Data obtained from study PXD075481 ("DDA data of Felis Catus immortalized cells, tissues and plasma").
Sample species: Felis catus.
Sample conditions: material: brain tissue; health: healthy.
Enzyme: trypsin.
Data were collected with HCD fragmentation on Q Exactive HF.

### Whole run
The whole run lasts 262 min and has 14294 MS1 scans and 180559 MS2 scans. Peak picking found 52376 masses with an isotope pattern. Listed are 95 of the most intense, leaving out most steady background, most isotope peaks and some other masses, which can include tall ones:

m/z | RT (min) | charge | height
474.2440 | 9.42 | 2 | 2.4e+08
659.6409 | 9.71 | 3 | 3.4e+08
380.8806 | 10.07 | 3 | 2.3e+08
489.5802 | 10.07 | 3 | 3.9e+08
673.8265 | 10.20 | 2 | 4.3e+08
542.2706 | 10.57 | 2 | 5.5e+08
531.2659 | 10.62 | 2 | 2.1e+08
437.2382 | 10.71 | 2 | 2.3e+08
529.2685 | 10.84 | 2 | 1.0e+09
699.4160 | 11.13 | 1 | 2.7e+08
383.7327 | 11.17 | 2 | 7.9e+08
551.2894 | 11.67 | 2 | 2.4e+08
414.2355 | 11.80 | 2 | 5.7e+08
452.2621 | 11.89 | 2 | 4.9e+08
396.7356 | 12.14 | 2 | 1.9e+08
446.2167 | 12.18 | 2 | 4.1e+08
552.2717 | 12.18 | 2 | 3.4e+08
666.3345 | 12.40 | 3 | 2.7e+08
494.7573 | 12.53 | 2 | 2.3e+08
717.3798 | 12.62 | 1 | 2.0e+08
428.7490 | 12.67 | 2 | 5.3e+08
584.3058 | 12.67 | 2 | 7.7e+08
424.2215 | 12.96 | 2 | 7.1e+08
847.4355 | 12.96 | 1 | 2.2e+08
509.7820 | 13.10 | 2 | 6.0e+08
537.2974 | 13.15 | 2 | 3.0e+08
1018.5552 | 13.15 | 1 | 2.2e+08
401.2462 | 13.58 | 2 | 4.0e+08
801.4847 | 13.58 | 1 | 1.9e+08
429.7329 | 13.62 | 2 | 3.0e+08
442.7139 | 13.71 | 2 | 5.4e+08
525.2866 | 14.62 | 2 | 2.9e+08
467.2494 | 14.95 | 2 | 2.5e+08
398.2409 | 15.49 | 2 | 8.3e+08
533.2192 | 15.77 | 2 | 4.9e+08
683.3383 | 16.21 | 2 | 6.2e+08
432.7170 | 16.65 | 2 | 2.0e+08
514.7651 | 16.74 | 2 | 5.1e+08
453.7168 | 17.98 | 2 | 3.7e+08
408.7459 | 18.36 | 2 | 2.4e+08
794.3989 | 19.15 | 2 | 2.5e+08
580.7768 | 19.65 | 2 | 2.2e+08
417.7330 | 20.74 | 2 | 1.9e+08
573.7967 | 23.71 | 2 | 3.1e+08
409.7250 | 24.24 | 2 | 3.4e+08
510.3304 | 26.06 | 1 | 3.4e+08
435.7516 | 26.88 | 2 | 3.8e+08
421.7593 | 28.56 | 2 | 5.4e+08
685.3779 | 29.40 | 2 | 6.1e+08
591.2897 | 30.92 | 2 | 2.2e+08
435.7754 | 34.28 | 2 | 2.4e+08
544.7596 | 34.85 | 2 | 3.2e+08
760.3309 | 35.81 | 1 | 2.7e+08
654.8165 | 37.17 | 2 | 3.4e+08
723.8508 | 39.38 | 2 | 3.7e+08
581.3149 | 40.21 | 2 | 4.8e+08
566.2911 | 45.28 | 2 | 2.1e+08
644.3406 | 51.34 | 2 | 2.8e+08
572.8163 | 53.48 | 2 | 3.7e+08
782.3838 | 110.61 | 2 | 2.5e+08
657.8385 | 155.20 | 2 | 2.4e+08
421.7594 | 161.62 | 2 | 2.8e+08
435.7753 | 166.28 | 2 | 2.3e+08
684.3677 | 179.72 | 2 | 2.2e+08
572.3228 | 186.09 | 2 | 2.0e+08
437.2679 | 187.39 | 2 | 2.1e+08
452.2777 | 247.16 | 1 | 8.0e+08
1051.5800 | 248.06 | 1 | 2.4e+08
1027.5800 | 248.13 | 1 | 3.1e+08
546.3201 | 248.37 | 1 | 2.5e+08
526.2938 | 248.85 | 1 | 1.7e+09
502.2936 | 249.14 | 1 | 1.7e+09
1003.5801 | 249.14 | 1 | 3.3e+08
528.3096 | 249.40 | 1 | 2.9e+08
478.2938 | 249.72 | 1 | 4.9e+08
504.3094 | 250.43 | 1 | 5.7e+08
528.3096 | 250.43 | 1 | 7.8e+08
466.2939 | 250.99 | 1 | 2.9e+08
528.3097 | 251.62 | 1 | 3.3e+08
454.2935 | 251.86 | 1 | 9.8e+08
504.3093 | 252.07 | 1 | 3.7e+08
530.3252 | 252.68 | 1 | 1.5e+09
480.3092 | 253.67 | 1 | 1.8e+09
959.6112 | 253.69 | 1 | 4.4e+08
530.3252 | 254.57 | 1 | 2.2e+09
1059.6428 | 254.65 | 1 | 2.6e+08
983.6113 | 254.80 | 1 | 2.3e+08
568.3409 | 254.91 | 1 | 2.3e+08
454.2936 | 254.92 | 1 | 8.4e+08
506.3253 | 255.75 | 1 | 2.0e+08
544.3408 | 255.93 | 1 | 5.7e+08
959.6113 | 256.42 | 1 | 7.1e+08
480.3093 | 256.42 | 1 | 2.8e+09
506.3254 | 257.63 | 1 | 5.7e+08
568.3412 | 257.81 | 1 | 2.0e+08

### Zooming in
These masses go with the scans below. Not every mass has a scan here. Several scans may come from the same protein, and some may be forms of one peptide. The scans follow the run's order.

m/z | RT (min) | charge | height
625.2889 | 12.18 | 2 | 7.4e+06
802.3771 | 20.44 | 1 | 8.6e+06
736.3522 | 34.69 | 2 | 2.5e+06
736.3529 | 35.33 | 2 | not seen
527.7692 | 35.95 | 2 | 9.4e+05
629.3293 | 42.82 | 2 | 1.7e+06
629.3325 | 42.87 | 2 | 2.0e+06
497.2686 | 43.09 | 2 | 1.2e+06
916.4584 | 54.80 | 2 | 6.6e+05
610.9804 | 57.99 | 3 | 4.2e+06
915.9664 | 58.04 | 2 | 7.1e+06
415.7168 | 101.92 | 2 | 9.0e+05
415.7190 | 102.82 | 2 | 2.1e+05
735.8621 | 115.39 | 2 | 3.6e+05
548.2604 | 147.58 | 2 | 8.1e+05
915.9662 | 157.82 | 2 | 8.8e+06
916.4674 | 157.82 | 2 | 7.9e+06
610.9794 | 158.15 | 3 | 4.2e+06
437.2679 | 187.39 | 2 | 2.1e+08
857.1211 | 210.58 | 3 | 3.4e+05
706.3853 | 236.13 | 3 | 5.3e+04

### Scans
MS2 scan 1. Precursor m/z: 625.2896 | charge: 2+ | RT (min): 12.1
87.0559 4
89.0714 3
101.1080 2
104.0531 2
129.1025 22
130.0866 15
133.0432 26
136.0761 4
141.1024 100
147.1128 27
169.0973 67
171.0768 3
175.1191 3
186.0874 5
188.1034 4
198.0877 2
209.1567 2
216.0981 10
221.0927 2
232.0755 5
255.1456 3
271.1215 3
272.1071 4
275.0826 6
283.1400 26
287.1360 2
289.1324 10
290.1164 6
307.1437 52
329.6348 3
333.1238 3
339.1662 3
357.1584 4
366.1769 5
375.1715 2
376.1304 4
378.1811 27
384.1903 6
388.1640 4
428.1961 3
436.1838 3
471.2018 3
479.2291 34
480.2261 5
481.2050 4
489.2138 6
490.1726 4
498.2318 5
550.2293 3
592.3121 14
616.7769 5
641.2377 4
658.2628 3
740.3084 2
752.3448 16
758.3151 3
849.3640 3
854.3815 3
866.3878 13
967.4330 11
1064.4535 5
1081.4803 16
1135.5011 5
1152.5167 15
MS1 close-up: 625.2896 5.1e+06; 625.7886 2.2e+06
First choice: PANTNC(cam)LTAC(cam)K (99%)
Ion assignments: 87.0559 [imm(N)], 101.1080 [imm(K)], 129.1025 [y1-H2O], 130.0866 [y1-NH3], 133.0432 [imm(C(cam))], 141.1024 [a2], 147.1128 [y1], 169.0973 [b2], 186.0874 [int. AN], 188.1034 [int. NT-CO], 198.0877 [int. NT-H2O], 216.0981 [int. NT], 232.0755 [int. AC(cam)], 255.1456 [a3], 275.0826 [int. NC(cam)], 283.1400 [b3], 287.1360 [int. ANT], 289.1324 [y2-H2O], 290.1164 [y2-NH3], 307.1437 [y2], 333.1238 [int. TAC(cam)], 357.1584 [int. C(cam)LT-H2O], 366.1769 [b4-H2O], 375.1715 [int. C(cam)LT], 376.1304 [int. TNC(cam)], 378.1811 [y3], 384.1903 [b4], 388.1640 [int. NC(cam)L], 479.2291 [y4], 480.2261 [b5-H2O], 481.2050 [b5-NH3], 489.2138 [int. TNC(cam)L], 490.1726 [int. NTNC(cam)], 498.2318 [b5], 592.3121 [y5], 616.7769 [precursor-NH3 2+], 641.2377 [b6-NH3], 658.2628 [b6], 752.3448 [y6], 849.3640 [y7-NH3], 854.3815 [b8-H2O], 866.3878 [y7], 967.4330 [y8], 1064.4535 [y9-NH3], 1081.4803 [y9], 1152.5167 [y10]

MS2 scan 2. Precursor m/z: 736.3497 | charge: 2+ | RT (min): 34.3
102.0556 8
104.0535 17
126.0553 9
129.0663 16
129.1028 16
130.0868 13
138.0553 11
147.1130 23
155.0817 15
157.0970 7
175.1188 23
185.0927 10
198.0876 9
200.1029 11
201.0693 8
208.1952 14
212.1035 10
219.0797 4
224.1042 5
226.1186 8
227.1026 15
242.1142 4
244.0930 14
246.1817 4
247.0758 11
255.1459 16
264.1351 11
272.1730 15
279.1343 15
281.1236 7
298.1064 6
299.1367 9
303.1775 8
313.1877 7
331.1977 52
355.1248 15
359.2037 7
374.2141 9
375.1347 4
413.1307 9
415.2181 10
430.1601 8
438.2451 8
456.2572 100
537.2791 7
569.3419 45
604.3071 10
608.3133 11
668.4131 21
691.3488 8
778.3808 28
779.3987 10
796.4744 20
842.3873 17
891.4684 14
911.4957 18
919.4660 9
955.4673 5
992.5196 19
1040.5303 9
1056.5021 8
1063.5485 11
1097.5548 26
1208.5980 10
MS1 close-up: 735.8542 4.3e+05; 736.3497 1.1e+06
First choice: MDQGEN(deam)QVLPSPR (98%)
Ion assignments: 102.0556 [imm(E)], 104.0535 [imm(M)], 157.0970 [int. PS-CO], 175.1188 [y1], 185.0927 [int. PS], 219.0797 [a2], 244.0930 [int. DQ], 247.0758 [b2], 255.1459 [y2-NH3], 272.1730 [y2], 359.2037 [y3], 375.1347 [b3], 430.1601 [int. DQGE], 438.2451 [y4-H2O], 456.2572 [y4], 569.3419 [y5], 604.3071 [y11-H2O 2+], 668.4131 [y6], 796.4744 [y7], 911.4957 [y8], 1040.5303 [y9], 1097.5548 [y10], 1208.5980 [y11-NH3]

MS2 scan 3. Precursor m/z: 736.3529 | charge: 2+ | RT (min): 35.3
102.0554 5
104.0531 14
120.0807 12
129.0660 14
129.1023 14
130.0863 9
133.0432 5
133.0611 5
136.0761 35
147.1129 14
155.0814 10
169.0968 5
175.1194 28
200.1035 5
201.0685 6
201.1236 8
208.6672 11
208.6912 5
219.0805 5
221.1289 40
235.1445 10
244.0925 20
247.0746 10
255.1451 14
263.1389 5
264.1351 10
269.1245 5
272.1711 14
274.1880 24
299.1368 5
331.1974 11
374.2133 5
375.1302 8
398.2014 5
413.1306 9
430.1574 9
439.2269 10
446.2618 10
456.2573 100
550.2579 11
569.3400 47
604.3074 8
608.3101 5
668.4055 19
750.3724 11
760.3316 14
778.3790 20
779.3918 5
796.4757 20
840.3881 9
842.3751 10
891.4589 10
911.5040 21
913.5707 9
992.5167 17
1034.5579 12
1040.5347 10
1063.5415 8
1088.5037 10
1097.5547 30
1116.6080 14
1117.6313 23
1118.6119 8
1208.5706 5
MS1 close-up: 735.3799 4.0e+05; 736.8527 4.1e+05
The same precursor as scan 2. The peaks in common include scan 2's y2, y4, y5, y6, y7, y8, y9 and y10.
First choice: MDQGEN(deam)QVLPSPR (98%)
Ion assignments: 102.0554 [imm(E)], 104.0531 [imm(M)], 175.1194 [y1], 219.0805 [a2], 244.0925 [int. DQ], 247.0746 [b2], 255.1451 [y2-NH3], 272.1711 [y2], 375.1302 [b3], 430.1574 [int. DQGE], 439.2269 [y4-NH3], 456.2573 [y4], 569.3400 [y5], 604.3074 [y11-H2O 2+], 668.4055 [y6], 796.4757 [y7], 911.5040 [y8], 1040.5347 [y9], 1097.5547 [y10], 1208.5706 [y11-NH3]

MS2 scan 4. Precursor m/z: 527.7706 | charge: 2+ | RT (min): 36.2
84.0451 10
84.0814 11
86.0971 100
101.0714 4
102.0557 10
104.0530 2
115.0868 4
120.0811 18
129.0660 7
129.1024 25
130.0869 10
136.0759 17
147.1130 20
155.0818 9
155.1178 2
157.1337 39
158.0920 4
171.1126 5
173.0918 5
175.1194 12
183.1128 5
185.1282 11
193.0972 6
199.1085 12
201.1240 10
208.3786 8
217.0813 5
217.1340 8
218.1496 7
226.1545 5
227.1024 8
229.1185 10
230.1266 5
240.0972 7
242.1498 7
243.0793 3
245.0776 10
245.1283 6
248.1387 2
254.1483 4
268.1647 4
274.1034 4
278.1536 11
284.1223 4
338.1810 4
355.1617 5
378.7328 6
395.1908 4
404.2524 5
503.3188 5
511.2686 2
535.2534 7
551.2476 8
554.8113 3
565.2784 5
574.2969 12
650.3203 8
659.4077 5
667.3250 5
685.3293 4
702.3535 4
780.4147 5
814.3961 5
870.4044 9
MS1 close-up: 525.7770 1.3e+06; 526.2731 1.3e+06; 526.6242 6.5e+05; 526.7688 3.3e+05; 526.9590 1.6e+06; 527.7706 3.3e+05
First choice: ALGYVTGDMK (99%)
Ion assignments: 84.0814 [imm(K-NH3)], 86.0971 [imm(L/I)], 104.0530 [imm(M)], 129.1024 [y1-H2O], 130.0869 [y1-NH3], 136.0759 [imm(Y)], 147.1130 [y1], 157.1337 [a2], 171.1126 [int. LG], 183.1128 [int. VT-H2O], 185.1282 [b2], 201.1240 [int. VT], 242.1498 [b3], 274.1034 [int. TGD], 278.1536 [y2], 551.2476 [y5], 650.3203 [y6], 870.4044 [y8]

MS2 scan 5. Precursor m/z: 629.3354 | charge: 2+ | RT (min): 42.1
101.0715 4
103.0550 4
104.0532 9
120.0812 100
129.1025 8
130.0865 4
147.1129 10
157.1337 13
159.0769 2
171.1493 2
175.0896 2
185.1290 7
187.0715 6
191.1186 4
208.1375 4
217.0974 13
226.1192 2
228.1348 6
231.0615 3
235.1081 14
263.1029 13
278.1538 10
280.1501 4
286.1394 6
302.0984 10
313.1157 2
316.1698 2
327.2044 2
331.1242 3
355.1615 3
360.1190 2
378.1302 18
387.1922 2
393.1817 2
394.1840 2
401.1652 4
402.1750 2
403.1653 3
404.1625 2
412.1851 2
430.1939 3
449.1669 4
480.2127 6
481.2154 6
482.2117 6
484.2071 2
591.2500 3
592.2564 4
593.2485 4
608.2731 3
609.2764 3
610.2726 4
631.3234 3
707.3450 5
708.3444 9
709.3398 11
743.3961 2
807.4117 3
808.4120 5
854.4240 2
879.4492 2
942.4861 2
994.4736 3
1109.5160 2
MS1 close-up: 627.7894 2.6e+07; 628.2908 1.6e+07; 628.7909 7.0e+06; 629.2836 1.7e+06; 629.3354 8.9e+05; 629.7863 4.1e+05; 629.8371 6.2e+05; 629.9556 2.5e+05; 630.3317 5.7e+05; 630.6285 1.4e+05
First choice: AIMAQLPQEQ(deam)K (30%); alternatively AIMAQLPQ(deam)EQK (10%)
The fragments leave the site open.
Ion assignments, assuming the first: 101.0715 [imm(Q)], 104.0532 [imm(M)], 129.1025 [y1-H2O], 130.0865 [y1-NH3], 147.1129 [y1], 157.1337 [a2], 185.1290 [b2], 316.1698 [b3], 387.1922 [y3-H2O], 743.3961 [y6], 854.4240 [y7-NH3], 942.4861 [y8]

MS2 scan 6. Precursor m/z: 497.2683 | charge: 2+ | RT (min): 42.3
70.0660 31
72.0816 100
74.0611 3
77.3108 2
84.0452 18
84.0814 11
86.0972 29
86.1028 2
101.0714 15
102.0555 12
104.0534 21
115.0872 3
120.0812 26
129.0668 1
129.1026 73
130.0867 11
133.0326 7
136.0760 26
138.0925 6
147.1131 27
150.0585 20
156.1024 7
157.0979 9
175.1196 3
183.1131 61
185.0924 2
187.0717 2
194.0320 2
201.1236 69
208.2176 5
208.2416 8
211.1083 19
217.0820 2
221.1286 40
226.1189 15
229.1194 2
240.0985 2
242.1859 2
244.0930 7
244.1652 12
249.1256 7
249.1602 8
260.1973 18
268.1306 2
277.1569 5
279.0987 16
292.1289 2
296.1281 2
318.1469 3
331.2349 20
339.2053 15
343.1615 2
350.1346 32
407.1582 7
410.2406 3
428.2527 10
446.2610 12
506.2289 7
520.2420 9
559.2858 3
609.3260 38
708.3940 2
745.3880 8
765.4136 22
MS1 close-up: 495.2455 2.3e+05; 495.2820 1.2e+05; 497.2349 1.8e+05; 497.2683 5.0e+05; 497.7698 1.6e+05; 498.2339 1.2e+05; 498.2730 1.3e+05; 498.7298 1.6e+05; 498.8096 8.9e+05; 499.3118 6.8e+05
First choice: EVGVYDALK (99%)
Ion assignments: 72.0816 [imm(V)], 84.0452 [imm(E-H2O)], 84.0814 [imm(K-NH3)], 86.0972 [imm(L/I)], 102.0555 [a1], 129.1026 [y1-H2O], 130.0867 [y1-NH3], 136.0760 [imm(Y)], 147.1131 [y1], 157.0979 [int. VG], 187.0717 [int. DA], 201.1236 [a2], 211.1083 [b2-H2O], 229.1194 [b2], 242.1859 [y2-H2O], 260.1973 [y2], 268.1306 [b3-H2O], 279.0987 [int. YD], 331.2349 [y3], 350.1346 [int. YDA], 428.2527 [y4-H2O], 446.2610 [y4], 609.3260 [y5], 708.3940 [y6], 765.4136 [y7]

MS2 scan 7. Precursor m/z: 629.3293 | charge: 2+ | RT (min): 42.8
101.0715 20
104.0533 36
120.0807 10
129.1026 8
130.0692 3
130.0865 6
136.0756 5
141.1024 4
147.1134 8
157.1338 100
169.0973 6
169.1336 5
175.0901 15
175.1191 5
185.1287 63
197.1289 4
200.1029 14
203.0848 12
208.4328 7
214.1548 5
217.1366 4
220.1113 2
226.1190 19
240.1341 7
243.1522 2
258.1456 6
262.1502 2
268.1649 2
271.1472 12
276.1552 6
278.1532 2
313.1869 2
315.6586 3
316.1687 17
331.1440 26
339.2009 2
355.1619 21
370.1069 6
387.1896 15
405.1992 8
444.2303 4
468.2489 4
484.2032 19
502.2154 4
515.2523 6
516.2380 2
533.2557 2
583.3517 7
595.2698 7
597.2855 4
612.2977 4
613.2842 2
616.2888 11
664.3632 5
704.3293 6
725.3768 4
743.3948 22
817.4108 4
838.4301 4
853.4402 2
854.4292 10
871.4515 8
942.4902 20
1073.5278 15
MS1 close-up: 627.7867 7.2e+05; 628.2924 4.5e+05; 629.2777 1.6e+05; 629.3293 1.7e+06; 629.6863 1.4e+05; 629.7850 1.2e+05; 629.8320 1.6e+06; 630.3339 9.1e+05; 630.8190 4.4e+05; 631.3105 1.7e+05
First choice: AIMAQLPQEQ(deam)K (99%)
Ion assignments: 101.0715 [imm(Q)], 104.0533 [imm(M)], 129.1026 [y1-H2O], 130.0865 [y1-NH3], 147.1134 [y1], 157.1338 [a2], 175.0901 [int. MA-CO], 185.1287 [b2], 200.1029 [int. AQ], 203.0848 [int. MA], 226.1190 [int. PQ], 258.1456 [y2-H2O], 276.1552 [y2], 313.1869 [int. AQL], 315.6586 [y5 2+], 316.1687 [b3], 331.1440 [int. MAQ], 339.2009 [int. QLP], 355.1619 [int. PQE], 387.1896 [y3-H2O], 405.1992 [y3], 444.2303 [int. IMAQ], 468.2489 [int. LPQE], 484.2032 [int. PQEQ(deam)], 515.2523 [y4-H2O], 533.2557 [y4], 612.2977 [y5-H2O], 613.2842 [y5-NH3], 725.3768 [y6-H2O], 743.3948 [y6], 853.4402 [y7-H2O], 854.4292 [y7-NH3], 871.4515 [y7], 942.4902 [y8], 1073.5278 [y9]

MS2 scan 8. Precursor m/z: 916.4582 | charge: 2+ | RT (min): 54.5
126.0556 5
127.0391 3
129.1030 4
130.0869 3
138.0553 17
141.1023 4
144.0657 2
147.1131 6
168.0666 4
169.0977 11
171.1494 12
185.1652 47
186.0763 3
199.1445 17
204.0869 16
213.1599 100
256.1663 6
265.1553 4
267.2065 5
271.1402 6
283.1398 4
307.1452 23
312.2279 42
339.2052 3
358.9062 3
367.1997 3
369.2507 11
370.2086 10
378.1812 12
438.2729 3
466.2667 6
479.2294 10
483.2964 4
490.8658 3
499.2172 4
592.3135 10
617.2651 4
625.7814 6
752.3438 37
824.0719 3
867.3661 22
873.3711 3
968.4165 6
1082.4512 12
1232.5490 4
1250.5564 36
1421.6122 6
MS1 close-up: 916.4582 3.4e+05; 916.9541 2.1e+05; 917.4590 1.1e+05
Relative to scan 1, the neutral mass is about 582.34 Da heavier. The peaks in common include that scan's y1, y2, y3, y4, y5 and y6.
First choice: VIVVGNPANTN(deam)C(cam)LTAC(cam)K (99%)
Ion assignments: 129.1030 [y1-H2O], 130.0869 [y1-NH3], 141.1023 [int. PA-CO], 147.1131 [y1], 169.0977 [int. PA], 171.1494 [int. VV-CO], 185.1652 [a2], 199.1445 [int. VV], 213.1599 [b2], 256.1663 [int. VVG], 271.1402 [int. VGN], 283.1398 [int. NPA], 307.1452 [y2], 312.2279 [b3], 369.2507 [int. IVVG], 370.2086 [int. VVGN], 378.1812 [y3], 479.2294 [y4], 499.2172 [int. PANTN(deam)], 592.3135 [y5], 617.2651 [y11-NH3 2+], 625.7814 [y11 2+], 752.3438 [y6], 867.3661 [y7], 968.4165 [y8], 1082.4512 [y9], 1232.5490 [y11-H2O], 1250.5564 [y11], 1421.6122 [y13]

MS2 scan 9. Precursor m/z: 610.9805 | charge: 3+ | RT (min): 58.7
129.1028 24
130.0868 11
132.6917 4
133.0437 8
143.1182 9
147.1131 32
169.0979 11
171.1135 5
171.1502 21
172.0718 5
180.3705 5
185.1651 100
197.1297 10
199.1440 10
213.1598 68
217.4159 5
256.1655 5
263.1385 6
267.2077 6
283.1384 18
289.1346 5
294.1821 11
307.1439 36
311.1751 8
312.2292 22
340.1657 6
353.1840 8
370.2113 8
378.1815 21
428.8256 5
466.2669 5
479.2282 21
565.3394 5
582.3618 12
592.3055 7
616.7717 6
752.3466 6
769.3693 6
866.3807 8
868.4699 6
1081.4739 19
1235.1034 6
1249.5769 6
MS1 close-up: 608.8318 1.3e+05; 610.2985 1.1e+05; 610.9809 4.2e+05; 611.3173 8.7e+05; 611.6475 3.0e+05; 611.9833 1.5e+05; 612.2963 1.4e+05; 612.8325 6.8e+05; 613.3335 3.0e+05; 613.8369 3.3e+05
Relative to scan 8, this peptide measures about 0.98 Da lighter. Shared peaks include scan 8's b2, b3, y1, y2, y3, y4 and y6. Shifted by that mass: that scan's y7 to 866.3807, y9 to 1081.4739, y11 to 1249.5769.
First choice: VIVVGNPANTNC(cam)LTAC(cam)K (99%)
Ion assignments: 129.1028 [y1-H2O], 130.0868 [y1-NH3], 133.0437 [imm(C(cam))], 147.1131 [y1], 169.0979 [int. PA], 171.1502 [int. VV-CO], 172.0718 [int. GN], 185.1651 [a2], 199.1440 [int. VV], 213.1598 [b2], 256.1655 [int. VVG], 283.1384 [int. NPA], 289.1346 [y2-H2O], 307.1439 [y2], 312.2292 [b3], 370.2113 [int. VVGN], 378.1815 [y3], 479.2282 [y4], 565.3394 [b6-NH3], 582.3618 [b6], 616.7717 [y11-NH3 2+], 752.3466 [y6], 866.3807 [y7], 1081.4739 [y9], 1249.5769 [y11]

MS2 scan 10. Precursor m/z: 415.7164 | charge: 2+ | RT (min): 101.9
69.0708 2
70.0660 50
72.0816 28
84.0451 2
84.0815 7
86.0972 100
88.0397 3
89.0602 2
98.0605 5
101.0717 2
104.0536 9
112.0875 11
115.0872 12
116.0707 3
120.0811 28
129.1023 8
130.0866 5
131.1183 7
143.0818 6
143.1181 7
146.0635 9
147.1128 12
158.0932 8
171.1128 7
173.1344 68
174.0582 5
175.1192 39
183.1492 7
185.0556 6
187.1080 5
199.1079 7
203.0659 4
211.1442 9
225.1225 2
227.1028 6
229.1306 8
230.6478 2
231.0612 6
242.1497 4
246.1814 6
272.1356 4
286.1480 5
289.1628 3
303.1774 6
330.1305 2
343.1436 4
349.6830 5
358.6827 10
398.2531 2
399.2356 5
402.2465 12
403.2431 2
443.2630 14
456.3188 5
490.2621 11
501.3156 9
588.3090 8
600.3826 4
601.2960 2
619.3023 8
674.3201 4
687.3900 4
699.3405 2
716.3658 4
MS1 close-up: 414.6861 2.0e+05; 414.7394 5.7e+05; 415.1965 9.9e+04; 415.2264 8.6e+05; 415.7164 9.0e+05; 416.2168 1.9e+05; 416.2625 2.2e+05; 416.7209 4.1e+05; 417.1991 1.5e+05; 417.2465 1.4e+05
First choice: DDVVLNR (90%)
Ion assignments: 72.0816 [imm(V)], 86.0972 [imm(L/I)], 88.0397 [a1], 112.0875 [imm(R-NH3)], 158.0932 [y1-NH3], 175.1192 [y1], 203.0659 [a2], 231.0612 [b2], 272.1356 [y2-NH3], 289.1628 [y2], 330.1305 [b3], 402.2465 [y3], 501.3156 [y4], 600.3826 [y5]

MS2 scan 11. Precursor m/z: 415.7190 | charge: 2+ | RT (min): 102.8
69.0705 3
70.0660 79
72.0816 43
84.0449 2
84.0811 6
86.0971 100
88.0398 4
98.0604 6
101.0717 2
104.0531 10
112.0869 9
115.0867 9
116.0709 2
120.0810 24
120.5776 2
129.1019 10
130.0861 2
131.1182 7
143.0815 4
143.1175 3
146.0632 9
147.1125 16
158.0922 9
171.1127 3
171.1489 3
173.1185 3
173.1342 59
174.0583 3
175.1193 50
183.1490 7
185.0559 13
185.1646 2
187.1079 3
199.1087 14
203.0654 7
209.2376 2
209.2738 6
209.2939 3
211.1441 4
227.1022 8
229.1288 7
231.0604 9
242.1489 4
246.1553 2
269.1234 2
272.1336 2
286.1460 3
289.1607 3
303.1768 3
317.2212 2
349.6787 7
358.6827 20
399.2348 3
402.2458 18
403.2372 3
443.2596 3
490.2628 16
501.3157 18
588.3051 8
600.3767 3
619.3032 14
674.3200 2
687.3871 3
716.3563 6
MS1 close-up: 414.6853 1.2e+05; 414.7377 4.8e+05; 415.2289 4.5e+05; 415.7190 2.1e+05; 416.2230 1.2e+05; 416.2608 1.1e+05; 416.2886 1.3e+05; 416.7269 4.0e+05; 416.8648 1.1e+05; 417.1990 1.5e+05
Same precursor as scan 10. Shared peaks include scan 10's b2, y1, y2, y3, y4 and y5.
First choice: DDVVLNR (99%)
Ion assignments: 72.0816 [imm(V)], 86.0971 [imm(L/I)], 88.0398 [a1], 112.0869 [imm(R-NH3)], 158.0922 [y1-NH3], 175.1193 [y1], 203.0654 [a2], 231.0604 [b2], 272.1336 [y2-NH3], 289.1607 [y2], 402.2458 [y3], 501.3157 [y4], 600.3767 [y5]

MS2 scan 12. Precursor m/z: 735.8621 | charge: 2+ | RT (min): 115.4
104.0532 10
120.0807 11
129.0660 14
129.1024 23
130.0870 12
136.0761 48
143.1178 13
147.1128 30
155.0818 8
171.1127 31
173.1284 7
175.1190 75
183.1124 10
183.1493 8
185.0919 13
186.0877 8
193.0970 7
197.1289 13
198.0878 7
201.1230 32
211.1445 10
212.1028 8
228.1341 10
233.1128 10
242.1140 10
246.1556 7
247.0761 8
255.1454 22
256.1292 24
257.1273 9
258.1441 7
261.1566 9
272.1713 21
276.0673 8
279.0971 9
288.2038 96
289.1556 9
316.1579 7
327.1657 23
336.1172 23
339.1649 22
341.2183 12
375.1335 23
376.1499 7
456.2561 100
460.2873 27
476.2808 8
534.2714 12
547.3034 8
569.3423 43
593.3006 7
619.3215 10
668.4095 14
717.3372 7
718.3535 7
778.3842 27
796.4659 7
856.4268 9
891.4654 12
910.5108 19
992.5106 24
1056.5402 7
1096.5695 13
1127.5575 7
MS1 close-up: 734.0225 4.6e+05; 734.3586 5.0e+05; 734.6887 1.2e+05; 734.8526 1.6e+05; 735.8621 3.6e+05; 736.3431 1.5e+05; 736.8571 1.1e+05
Compared with scan 2, the neutral mass is about 0.98 Da lighter. Recurring here: scan 2's b2, b3, y1, y2, y4, y5, y6 and y7. Moved by the same mass: scan 2's y8 to 910.5108, y10 to 1096.5695.
First choice: MDQGENQVLPSPR (99%)
Ion assignments: 104.0532 [imm(M)], 175.1190 [y1], 247.0761 [b2], 255.1454 [y2-NH3], 272.1713 [y2], 341.2183 [int. QVL], 375.1335 [b3], 456.2561 [y4], 569.3423 [y5], 668.4095 [y6], 796.4659 [y7], 910.5108 [y8], 1096.5695 [y10]

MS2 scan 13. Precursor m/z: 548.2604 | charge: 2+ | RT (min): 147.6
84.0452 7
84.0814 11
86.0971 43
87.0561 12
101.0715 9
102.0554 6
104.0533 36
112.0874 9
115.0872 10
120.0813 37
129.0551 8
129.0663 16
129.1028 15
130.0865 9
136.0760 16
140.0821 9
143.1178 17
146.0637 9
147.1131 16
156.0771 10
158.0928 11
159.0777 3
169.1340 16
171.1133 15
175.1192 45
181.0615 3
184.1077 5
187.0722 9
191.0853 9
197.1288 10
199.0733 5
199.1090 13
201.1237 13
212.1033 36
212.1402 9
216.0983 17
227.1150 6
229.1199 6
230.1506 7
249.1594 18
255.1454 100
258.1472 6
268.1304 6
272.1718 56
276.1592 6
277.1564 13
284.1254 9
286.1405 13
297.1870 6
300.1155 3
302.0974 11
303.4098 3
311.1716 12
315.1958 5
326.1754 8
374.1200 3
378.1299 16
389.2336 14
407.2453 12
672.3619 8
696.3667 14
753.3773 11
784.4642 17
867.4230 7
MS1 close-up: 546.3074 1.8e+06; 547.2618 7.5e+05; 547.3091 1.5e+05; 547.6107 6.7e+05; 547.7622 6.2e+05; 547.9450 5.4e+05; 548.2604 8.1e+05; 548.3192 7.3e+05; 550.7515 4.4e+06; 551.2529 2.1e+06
First choice: no peptide assigned

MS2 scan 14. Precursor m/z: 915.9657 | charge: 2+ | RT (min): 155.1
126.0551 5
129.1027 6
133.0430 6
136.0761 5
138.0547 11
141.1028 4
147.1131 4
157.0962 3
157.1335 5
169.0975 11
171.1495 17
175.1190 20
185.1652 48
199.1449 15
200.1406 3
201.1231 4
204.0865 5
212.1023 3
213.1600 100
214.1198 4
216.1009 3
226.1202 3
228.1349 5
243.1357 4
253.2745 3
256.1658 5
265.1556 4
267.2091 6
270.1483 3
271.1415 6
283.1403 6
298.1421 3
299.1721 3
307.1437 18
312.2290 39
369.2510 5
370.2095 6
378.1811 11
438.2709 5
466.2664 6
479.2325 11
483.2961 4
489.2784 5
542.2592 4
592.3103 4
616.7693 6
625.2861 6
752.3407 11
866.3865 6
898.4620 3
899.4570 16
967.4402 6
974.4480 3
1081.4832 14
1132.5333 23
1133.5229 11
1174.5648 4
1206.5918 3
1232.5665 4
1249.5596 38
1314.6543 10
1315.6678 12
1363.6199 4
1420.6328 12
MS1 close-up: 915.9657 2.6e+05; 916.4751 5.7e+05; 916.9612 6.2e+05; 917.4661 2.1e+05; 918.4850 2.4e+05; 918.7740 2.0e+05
Same neutral mass as scan 9, at another charge, but 96 min later. Recurring here: scan 9's y1, y2, y3, y4, y6, y7, y9 and y11.
First choice: VIVVGNPANTNC(cam)LTAC(cam)K (99%)
Ion assignments: 129.1027 [y1-H2O], 133.0430 [imm(C(cam))], 141.1028 [int. PA-CO], 147.1131 [y1], 157.0962 [int. VG], 169.0975 [int. PA], 171.1495 [int. VV-CO], 185.1652 [a2], 199.1449 [int. VV], 212.1023 [int. NP], 213.1600 [b2], 256.1658 [int. VVG], 271.1415 [int. VGN], 283.1403 [int. NPA], 307.1437 [y2], 312.2290 [b3], 369.2510 [int. IVVG], 370.2095 [int. VVGN], 378.1811 [y3], 479.2325 [y4], 592.3103 [y5], 616.7693 [y11-NH3 2+], 625.2861 [y11 2+], 752.3407 [y6], 866.3865 [y7], 967.4402 [y8], 1081.4832 [y9], 1249.5596 [y11], 1363.6199 [y12], 1420.6328 [y13]

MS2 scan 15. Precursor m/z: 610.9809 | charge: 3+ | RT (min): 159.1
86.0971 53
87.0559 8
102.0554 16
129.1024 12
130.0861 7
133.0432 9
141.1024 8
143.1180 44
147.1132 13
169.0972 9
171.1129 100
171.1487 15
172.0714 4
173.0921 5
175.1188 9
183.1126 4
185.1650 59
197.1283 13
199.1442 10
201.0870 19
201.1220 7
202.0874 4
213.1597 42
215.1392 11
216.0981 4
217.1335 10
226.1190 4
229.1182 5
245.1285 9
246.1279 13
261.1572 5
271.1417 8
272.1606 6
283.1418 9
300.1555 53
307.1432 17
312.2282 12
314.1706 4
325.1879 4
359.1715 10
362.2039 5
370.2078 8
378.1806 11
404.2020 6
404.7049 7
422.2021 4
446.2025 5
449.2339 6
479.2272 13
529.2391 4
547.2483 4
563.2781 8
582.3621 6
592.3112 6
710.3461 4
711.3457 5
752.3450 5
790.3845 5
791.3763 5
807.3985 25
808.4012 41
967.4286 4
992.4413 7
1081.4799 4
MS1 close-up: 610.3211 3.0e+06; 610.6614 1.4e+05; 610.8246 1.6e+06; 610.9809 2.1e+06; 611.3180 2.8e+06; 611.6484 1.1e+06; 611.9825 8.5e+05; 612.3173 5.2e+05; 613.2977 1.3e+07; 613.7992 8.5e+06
The same precursor as scan 9, but 100 min later. Recurring here: that scan's b3, b6, y1, y2, y3, y4, y6 and y9.
First choice: VIVVGNPANTNC(cam)LTAC(cam)K (99%)
Ion assignments: 86.0971 [imm(L/I)], 87.0559 [imm(N)], 129.1024 [y1-H2O], 130.0861 [y1-NH3], 133.0432 [imm(C(cam))], 147.1132 [y1], 185.1650 [a2], 213.1597 [b2], 271.1417 [int. VGN], 283.1418 [int. NPA], 307.1432 [y2], 312.2282 [b3], 370.2078 [int. VVGN], 378.1806 [y3], 479.2272 [y4], 582.3621 [b6], 592.3112 [y5], 752.3450 [y6], 967.4286 [y8], 1081.4799 [y9]
Likely co-fragmented peptide: VAEIPFNSTNK, charge 2, m/z 610.32; its peaks: 171.1129 [b2], 261.1572 [y2], 300.1555 [b3], 362.2039 [y3], 449.2339 [y4], 563.2781 [y5], 710.3461 [y6], 807.3985 [y7]

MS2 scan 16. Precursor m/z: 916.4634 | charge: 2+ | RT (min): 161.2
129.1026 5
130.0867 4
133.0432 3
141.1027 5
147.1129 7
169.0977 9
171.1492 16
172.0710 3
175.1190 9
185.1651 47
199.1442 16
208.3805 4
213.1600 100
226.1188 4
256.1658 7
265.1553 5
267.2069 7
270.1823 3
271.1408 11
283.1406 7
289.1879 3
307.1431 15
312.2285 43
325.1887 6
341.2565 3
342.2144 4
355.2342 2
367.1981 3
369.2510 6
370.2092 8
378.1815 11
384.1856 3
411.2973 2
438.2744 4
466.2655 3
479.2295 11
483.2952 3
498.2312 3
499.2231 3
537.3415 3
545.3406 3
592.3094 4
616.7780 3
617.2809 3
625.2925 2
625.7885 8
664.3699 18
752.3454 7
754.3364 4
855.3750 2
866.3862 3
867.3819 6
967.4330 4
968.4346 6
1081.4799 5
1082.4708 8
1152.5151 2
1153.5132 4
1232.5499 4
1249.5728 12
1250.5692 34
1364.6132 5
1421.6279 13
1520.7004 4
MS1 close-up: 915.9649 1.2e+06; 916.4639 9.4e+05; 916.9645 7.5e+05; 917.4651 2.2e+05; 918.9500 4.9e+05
First choice: VIVVGNPANTN(deam)C(cam)LTAC(cam)K (45%); alternatively VIVVGN(deam)PANTNC(cam)LTAC(cam)K (30%); alternatively VIVVGNPAN(deam)TNC(cam)LTAC(cam)K (20%)
The fragments leave the site open.
Ion assignments, assuming the first: 129.1026 [y1-H2O], 130.0867 [y1-NH3], 133.0432 [imm(C(cam))], 141.1027 [int. PA-CO], 147.1129 [y1], 169.0977 [int. PA], 171.1492 [int. VV-CO], 172.0710 [int. GN], 185.1651 [a2], 199.1442 [int. VV], 213.1600 [b2], 256.1658 [int. VVG], 271.1408 [int. VGN], 283.1406 [int. NPA], 307.1431 [y2], 312.2285 [b3], 369.2510 [int. IVVG], 370.2092 [int. VVGN], 378.1815 [y3], 411.2973 [b4], 479.2295 [y4], 592.3094 [y5], 616.7780 [y11-H2O 2+], 617.2809 [y11-NH3 2+], 625.7885 [y11 2+], 752.3454 [y6], 867.3819 [y7], 968.4346 [y8], 1082.4708 [y9], 1153.5132 [y10], 1232.5499 [y11-H2O], 1250.5692 [y11], 1364.6132 [y12], 1421.6279 [y13], 1520.7004 [y14]

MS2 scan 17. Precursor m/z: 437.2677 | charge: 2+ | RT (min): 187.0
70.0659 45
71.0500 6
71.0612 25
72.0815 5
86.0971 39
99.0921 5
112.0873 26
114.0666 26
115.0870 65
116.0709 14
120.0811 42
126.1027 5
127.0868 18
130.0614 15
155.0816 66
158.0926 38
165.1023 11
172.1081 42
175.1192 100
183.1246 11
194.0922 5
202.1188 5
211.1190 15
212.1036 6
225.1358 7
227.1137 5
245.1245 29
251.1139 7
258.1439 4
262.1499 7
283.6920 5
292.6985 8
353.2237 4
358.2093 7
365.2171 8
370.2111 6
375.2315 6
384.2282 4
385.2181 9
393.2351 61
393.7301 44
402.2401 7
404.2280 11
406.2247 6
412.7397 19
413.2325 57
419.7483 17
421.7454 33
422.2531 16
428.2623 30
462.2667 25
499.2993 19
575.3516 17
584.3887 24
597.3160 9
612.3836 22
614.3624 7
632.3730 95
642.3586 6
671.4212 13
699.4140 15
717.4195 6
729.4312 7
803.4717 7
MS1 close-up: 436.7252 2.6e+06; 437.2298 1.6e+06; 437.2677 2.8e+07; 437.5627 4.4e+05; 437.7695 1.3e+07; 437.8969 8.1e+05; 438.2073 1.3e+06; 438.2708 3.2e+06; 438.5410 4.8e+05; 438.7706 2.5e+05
First choice: TQRLLSR (20%); alternatively RVDKLSR (10%)
Another sequence also explains some of the peaks.
Ion assignments, assuming the first: 86.0971 [imm(L/I)], 112.0873 [imm(R-NH3)], 158.0926 [y1-NH3], 175.1192 [y1], 202.1188 [a2], 212.1036 [b2-H2O], 245.1245 [y2-NH3], 262.1499 [y2], 358.2093 [y3-NH3], 375.2315 [y3], 428.2623 [precursor-H2O 2+], 499.2993 [b4], 584.3887 [a5], 612.3836 [b5], 671.4212 [a6], 699.4140 [b6]

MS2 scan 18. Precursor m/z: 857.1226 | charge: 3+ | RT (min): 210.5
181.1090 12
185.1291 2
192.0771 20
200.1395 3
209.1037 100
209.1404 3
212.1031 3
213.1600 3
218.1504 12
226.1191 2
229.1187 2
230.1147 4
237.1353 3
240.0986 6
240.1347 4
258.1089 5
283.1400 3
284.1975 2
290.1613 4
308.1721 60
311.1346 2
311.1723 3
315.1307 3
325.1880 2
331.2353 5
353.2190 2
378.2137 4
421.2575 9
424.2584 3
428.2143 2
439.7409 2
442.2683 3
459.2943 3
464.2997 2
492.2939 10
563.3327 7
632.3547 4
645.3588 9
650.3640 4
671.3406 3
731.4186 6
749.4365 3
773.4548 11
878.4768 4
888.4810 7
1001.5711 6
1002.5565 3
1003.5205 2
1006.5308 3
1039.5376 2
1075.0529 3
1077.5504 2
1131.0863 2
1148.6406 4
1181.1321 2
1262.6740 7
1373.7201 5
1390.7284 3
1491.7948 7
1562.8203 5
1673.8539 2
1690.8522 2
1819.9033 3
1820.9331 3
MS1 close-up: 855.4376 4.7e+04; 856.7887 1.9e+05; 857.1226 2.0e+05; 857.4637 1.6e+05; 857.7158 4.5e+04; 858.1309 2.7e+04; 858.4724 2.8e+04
First choice: AHVLAASVEQATQNFLDKGEQIAK via the M+1 peak (90%)
Ion assignments: 181.1090 [a2], 185.1291 [int. LA], 200.1395 [y2-H2O], 209.1037 [b2], 209.1404 [int. HV-CO], 212.1031 [int. TQ-H2O], 213.1600 [int. VL], 218.1504 [y2], 229.1187 [int. VE], 230.1147 [int. TQ], 237.1353 [int. HV], 240.0986 [int. EQ-H2O], 258.1089 [int. EQ], 284.1975 [int. VLA], 290.1613 [b3-H2O], 308.1721 [b3], 315.1307 [int. GEQ], 331.2353 [y3], 421.2575 [b4], 428.2143 [int. VEQA], 439.7409 [b9 2+], 442.2683 [y4-NH3], 459.2943 [y4], 464.2997 [a5], 492.2939 [b5], 563.3327 [b6], 632.3547 [b7-H2O], 645.3588 [y6], 650.3640 [b7], 731.4186 [b8-H2O], 749.4365 [b8], 773.4548 [y7], 878.4768 [b9], 888.4810 [y8], 1001.5711 [y9], 1003.5205 [y18 2+], 1006.5308 [b10], 1131.0863 [y21 2+], 1148.6406 [y10], 1262.6740 [y11], 1373.7201 [y12-NH3], 1390.7284 [y12], 1491.7948 [y13], 1562.8203 [y14], 1673.8539 [y15-NH3]

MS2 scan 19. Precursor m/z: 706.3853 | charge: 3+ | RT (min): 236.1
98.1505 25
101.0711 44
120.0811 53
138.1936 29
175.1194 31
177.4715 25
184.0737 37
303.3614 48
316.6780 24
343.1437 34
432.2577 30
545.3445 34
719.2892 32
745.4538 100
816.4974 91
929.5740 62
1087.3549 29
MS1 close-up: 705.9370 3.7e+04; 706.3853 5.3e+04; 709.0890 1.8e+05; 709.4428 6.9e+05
First choice: C(cam)TVQTEIQEVIASILLSGR (90%)
Ion assignments: 101.0711 [imm(Q)], 175.1194 [y1], 343.1437 [b3-H2O], 432.2577 [y4], 545.3445 [y5], 719.2892 [b6], 745.4538 [y7], 816.4974 [y8], 929.5740 [y9]

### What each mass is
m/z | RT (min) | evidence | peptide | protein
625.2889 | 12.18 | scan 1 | PANTNC(cam)LTAC(cam)K | MDH1
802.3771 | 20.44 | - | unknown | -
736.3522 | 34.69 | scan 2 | MDQGEN(deam)QVLPSPR | Urea transporter 1 (A0ABI7XTL5)
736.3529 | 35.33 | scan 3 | MDQGEN(deam)QVLPSPR | Urea transporter 1 (A0ABI7XTL5)
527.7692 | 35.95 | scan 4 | ALGYVTGDMK | Urea transporter 1 (A0ABI7XTL5)
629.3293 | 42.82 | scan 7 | AIMAQLPQEQ(deam)K | CTNNA1
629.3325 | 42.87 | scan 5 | AIMAQLPQEQ(deam)K (only a guess) | CTNNA1, if the peptide is right
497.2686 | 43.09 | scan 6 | EVGVYDALK | MDH1
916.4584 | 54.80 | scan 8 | VIVVGNPANTN(deam)C(cam)LTAC(cam)K | MDH1
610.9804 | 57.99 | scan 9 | VIVVGNPANTNC(cam)LTAC(cam)K | MDH1
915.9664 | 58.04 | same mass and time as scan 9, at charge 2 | VIVVGNPANTNC(cam)LTAC(cam)K | MDH1
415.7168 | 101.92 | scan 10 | DDVVLNR | PTK2B
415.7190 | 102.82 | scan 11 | DDVVLNR | PTK2B
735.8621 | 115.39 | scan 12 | MDQGENQVLPSPR | Urea transporter 1 (A0ABI7XTL5)
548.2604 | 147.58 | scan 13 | unknown | -
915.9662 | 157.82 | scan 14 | VIVVGNPANTNC(cam)LTAC(cam)K | MDH1
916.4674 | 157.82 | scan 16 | VIVVGNPANTN(deam)C(cam)LTAC(cam)K (site uncertain) | MDH1
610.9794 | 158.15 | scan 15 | VIVVGNPANTNC(cam)LTAC(cam)K | MDH1
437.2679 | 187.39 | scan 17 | TQRLLSR (only a guess) | -
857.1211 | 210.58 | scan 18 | AHVLAASVEQATQNFLDKGEQIAK via the M+1 peak | SUPT3H
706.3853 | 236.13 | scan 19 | C(cam)TVQTEIQEVIASILLSGR | PTK2B

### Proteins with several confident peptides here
- Scans 1, 6, 8, 9, 14, 15 and 16: 3 peptides of Malate dehydrogenase, cytoplasmic (MDH1, Q7YRU4). These scans cover residues 126-142 and 206-214 of its 334 residues.
- Scans 2, 3, 4 and 12: 2 peptides of Urea transporter 1 (A0ABI7XTL5). These scans cover residues 320-332 and 339-348 of its 695 residues.
- Scans 10, 11 and 19: 2 peptides of non-specific protein-tyrosine kinase (PTK2B, A0ABI7YF56). These scans cover residues 61-79 and 423-429 of its 1009 residues.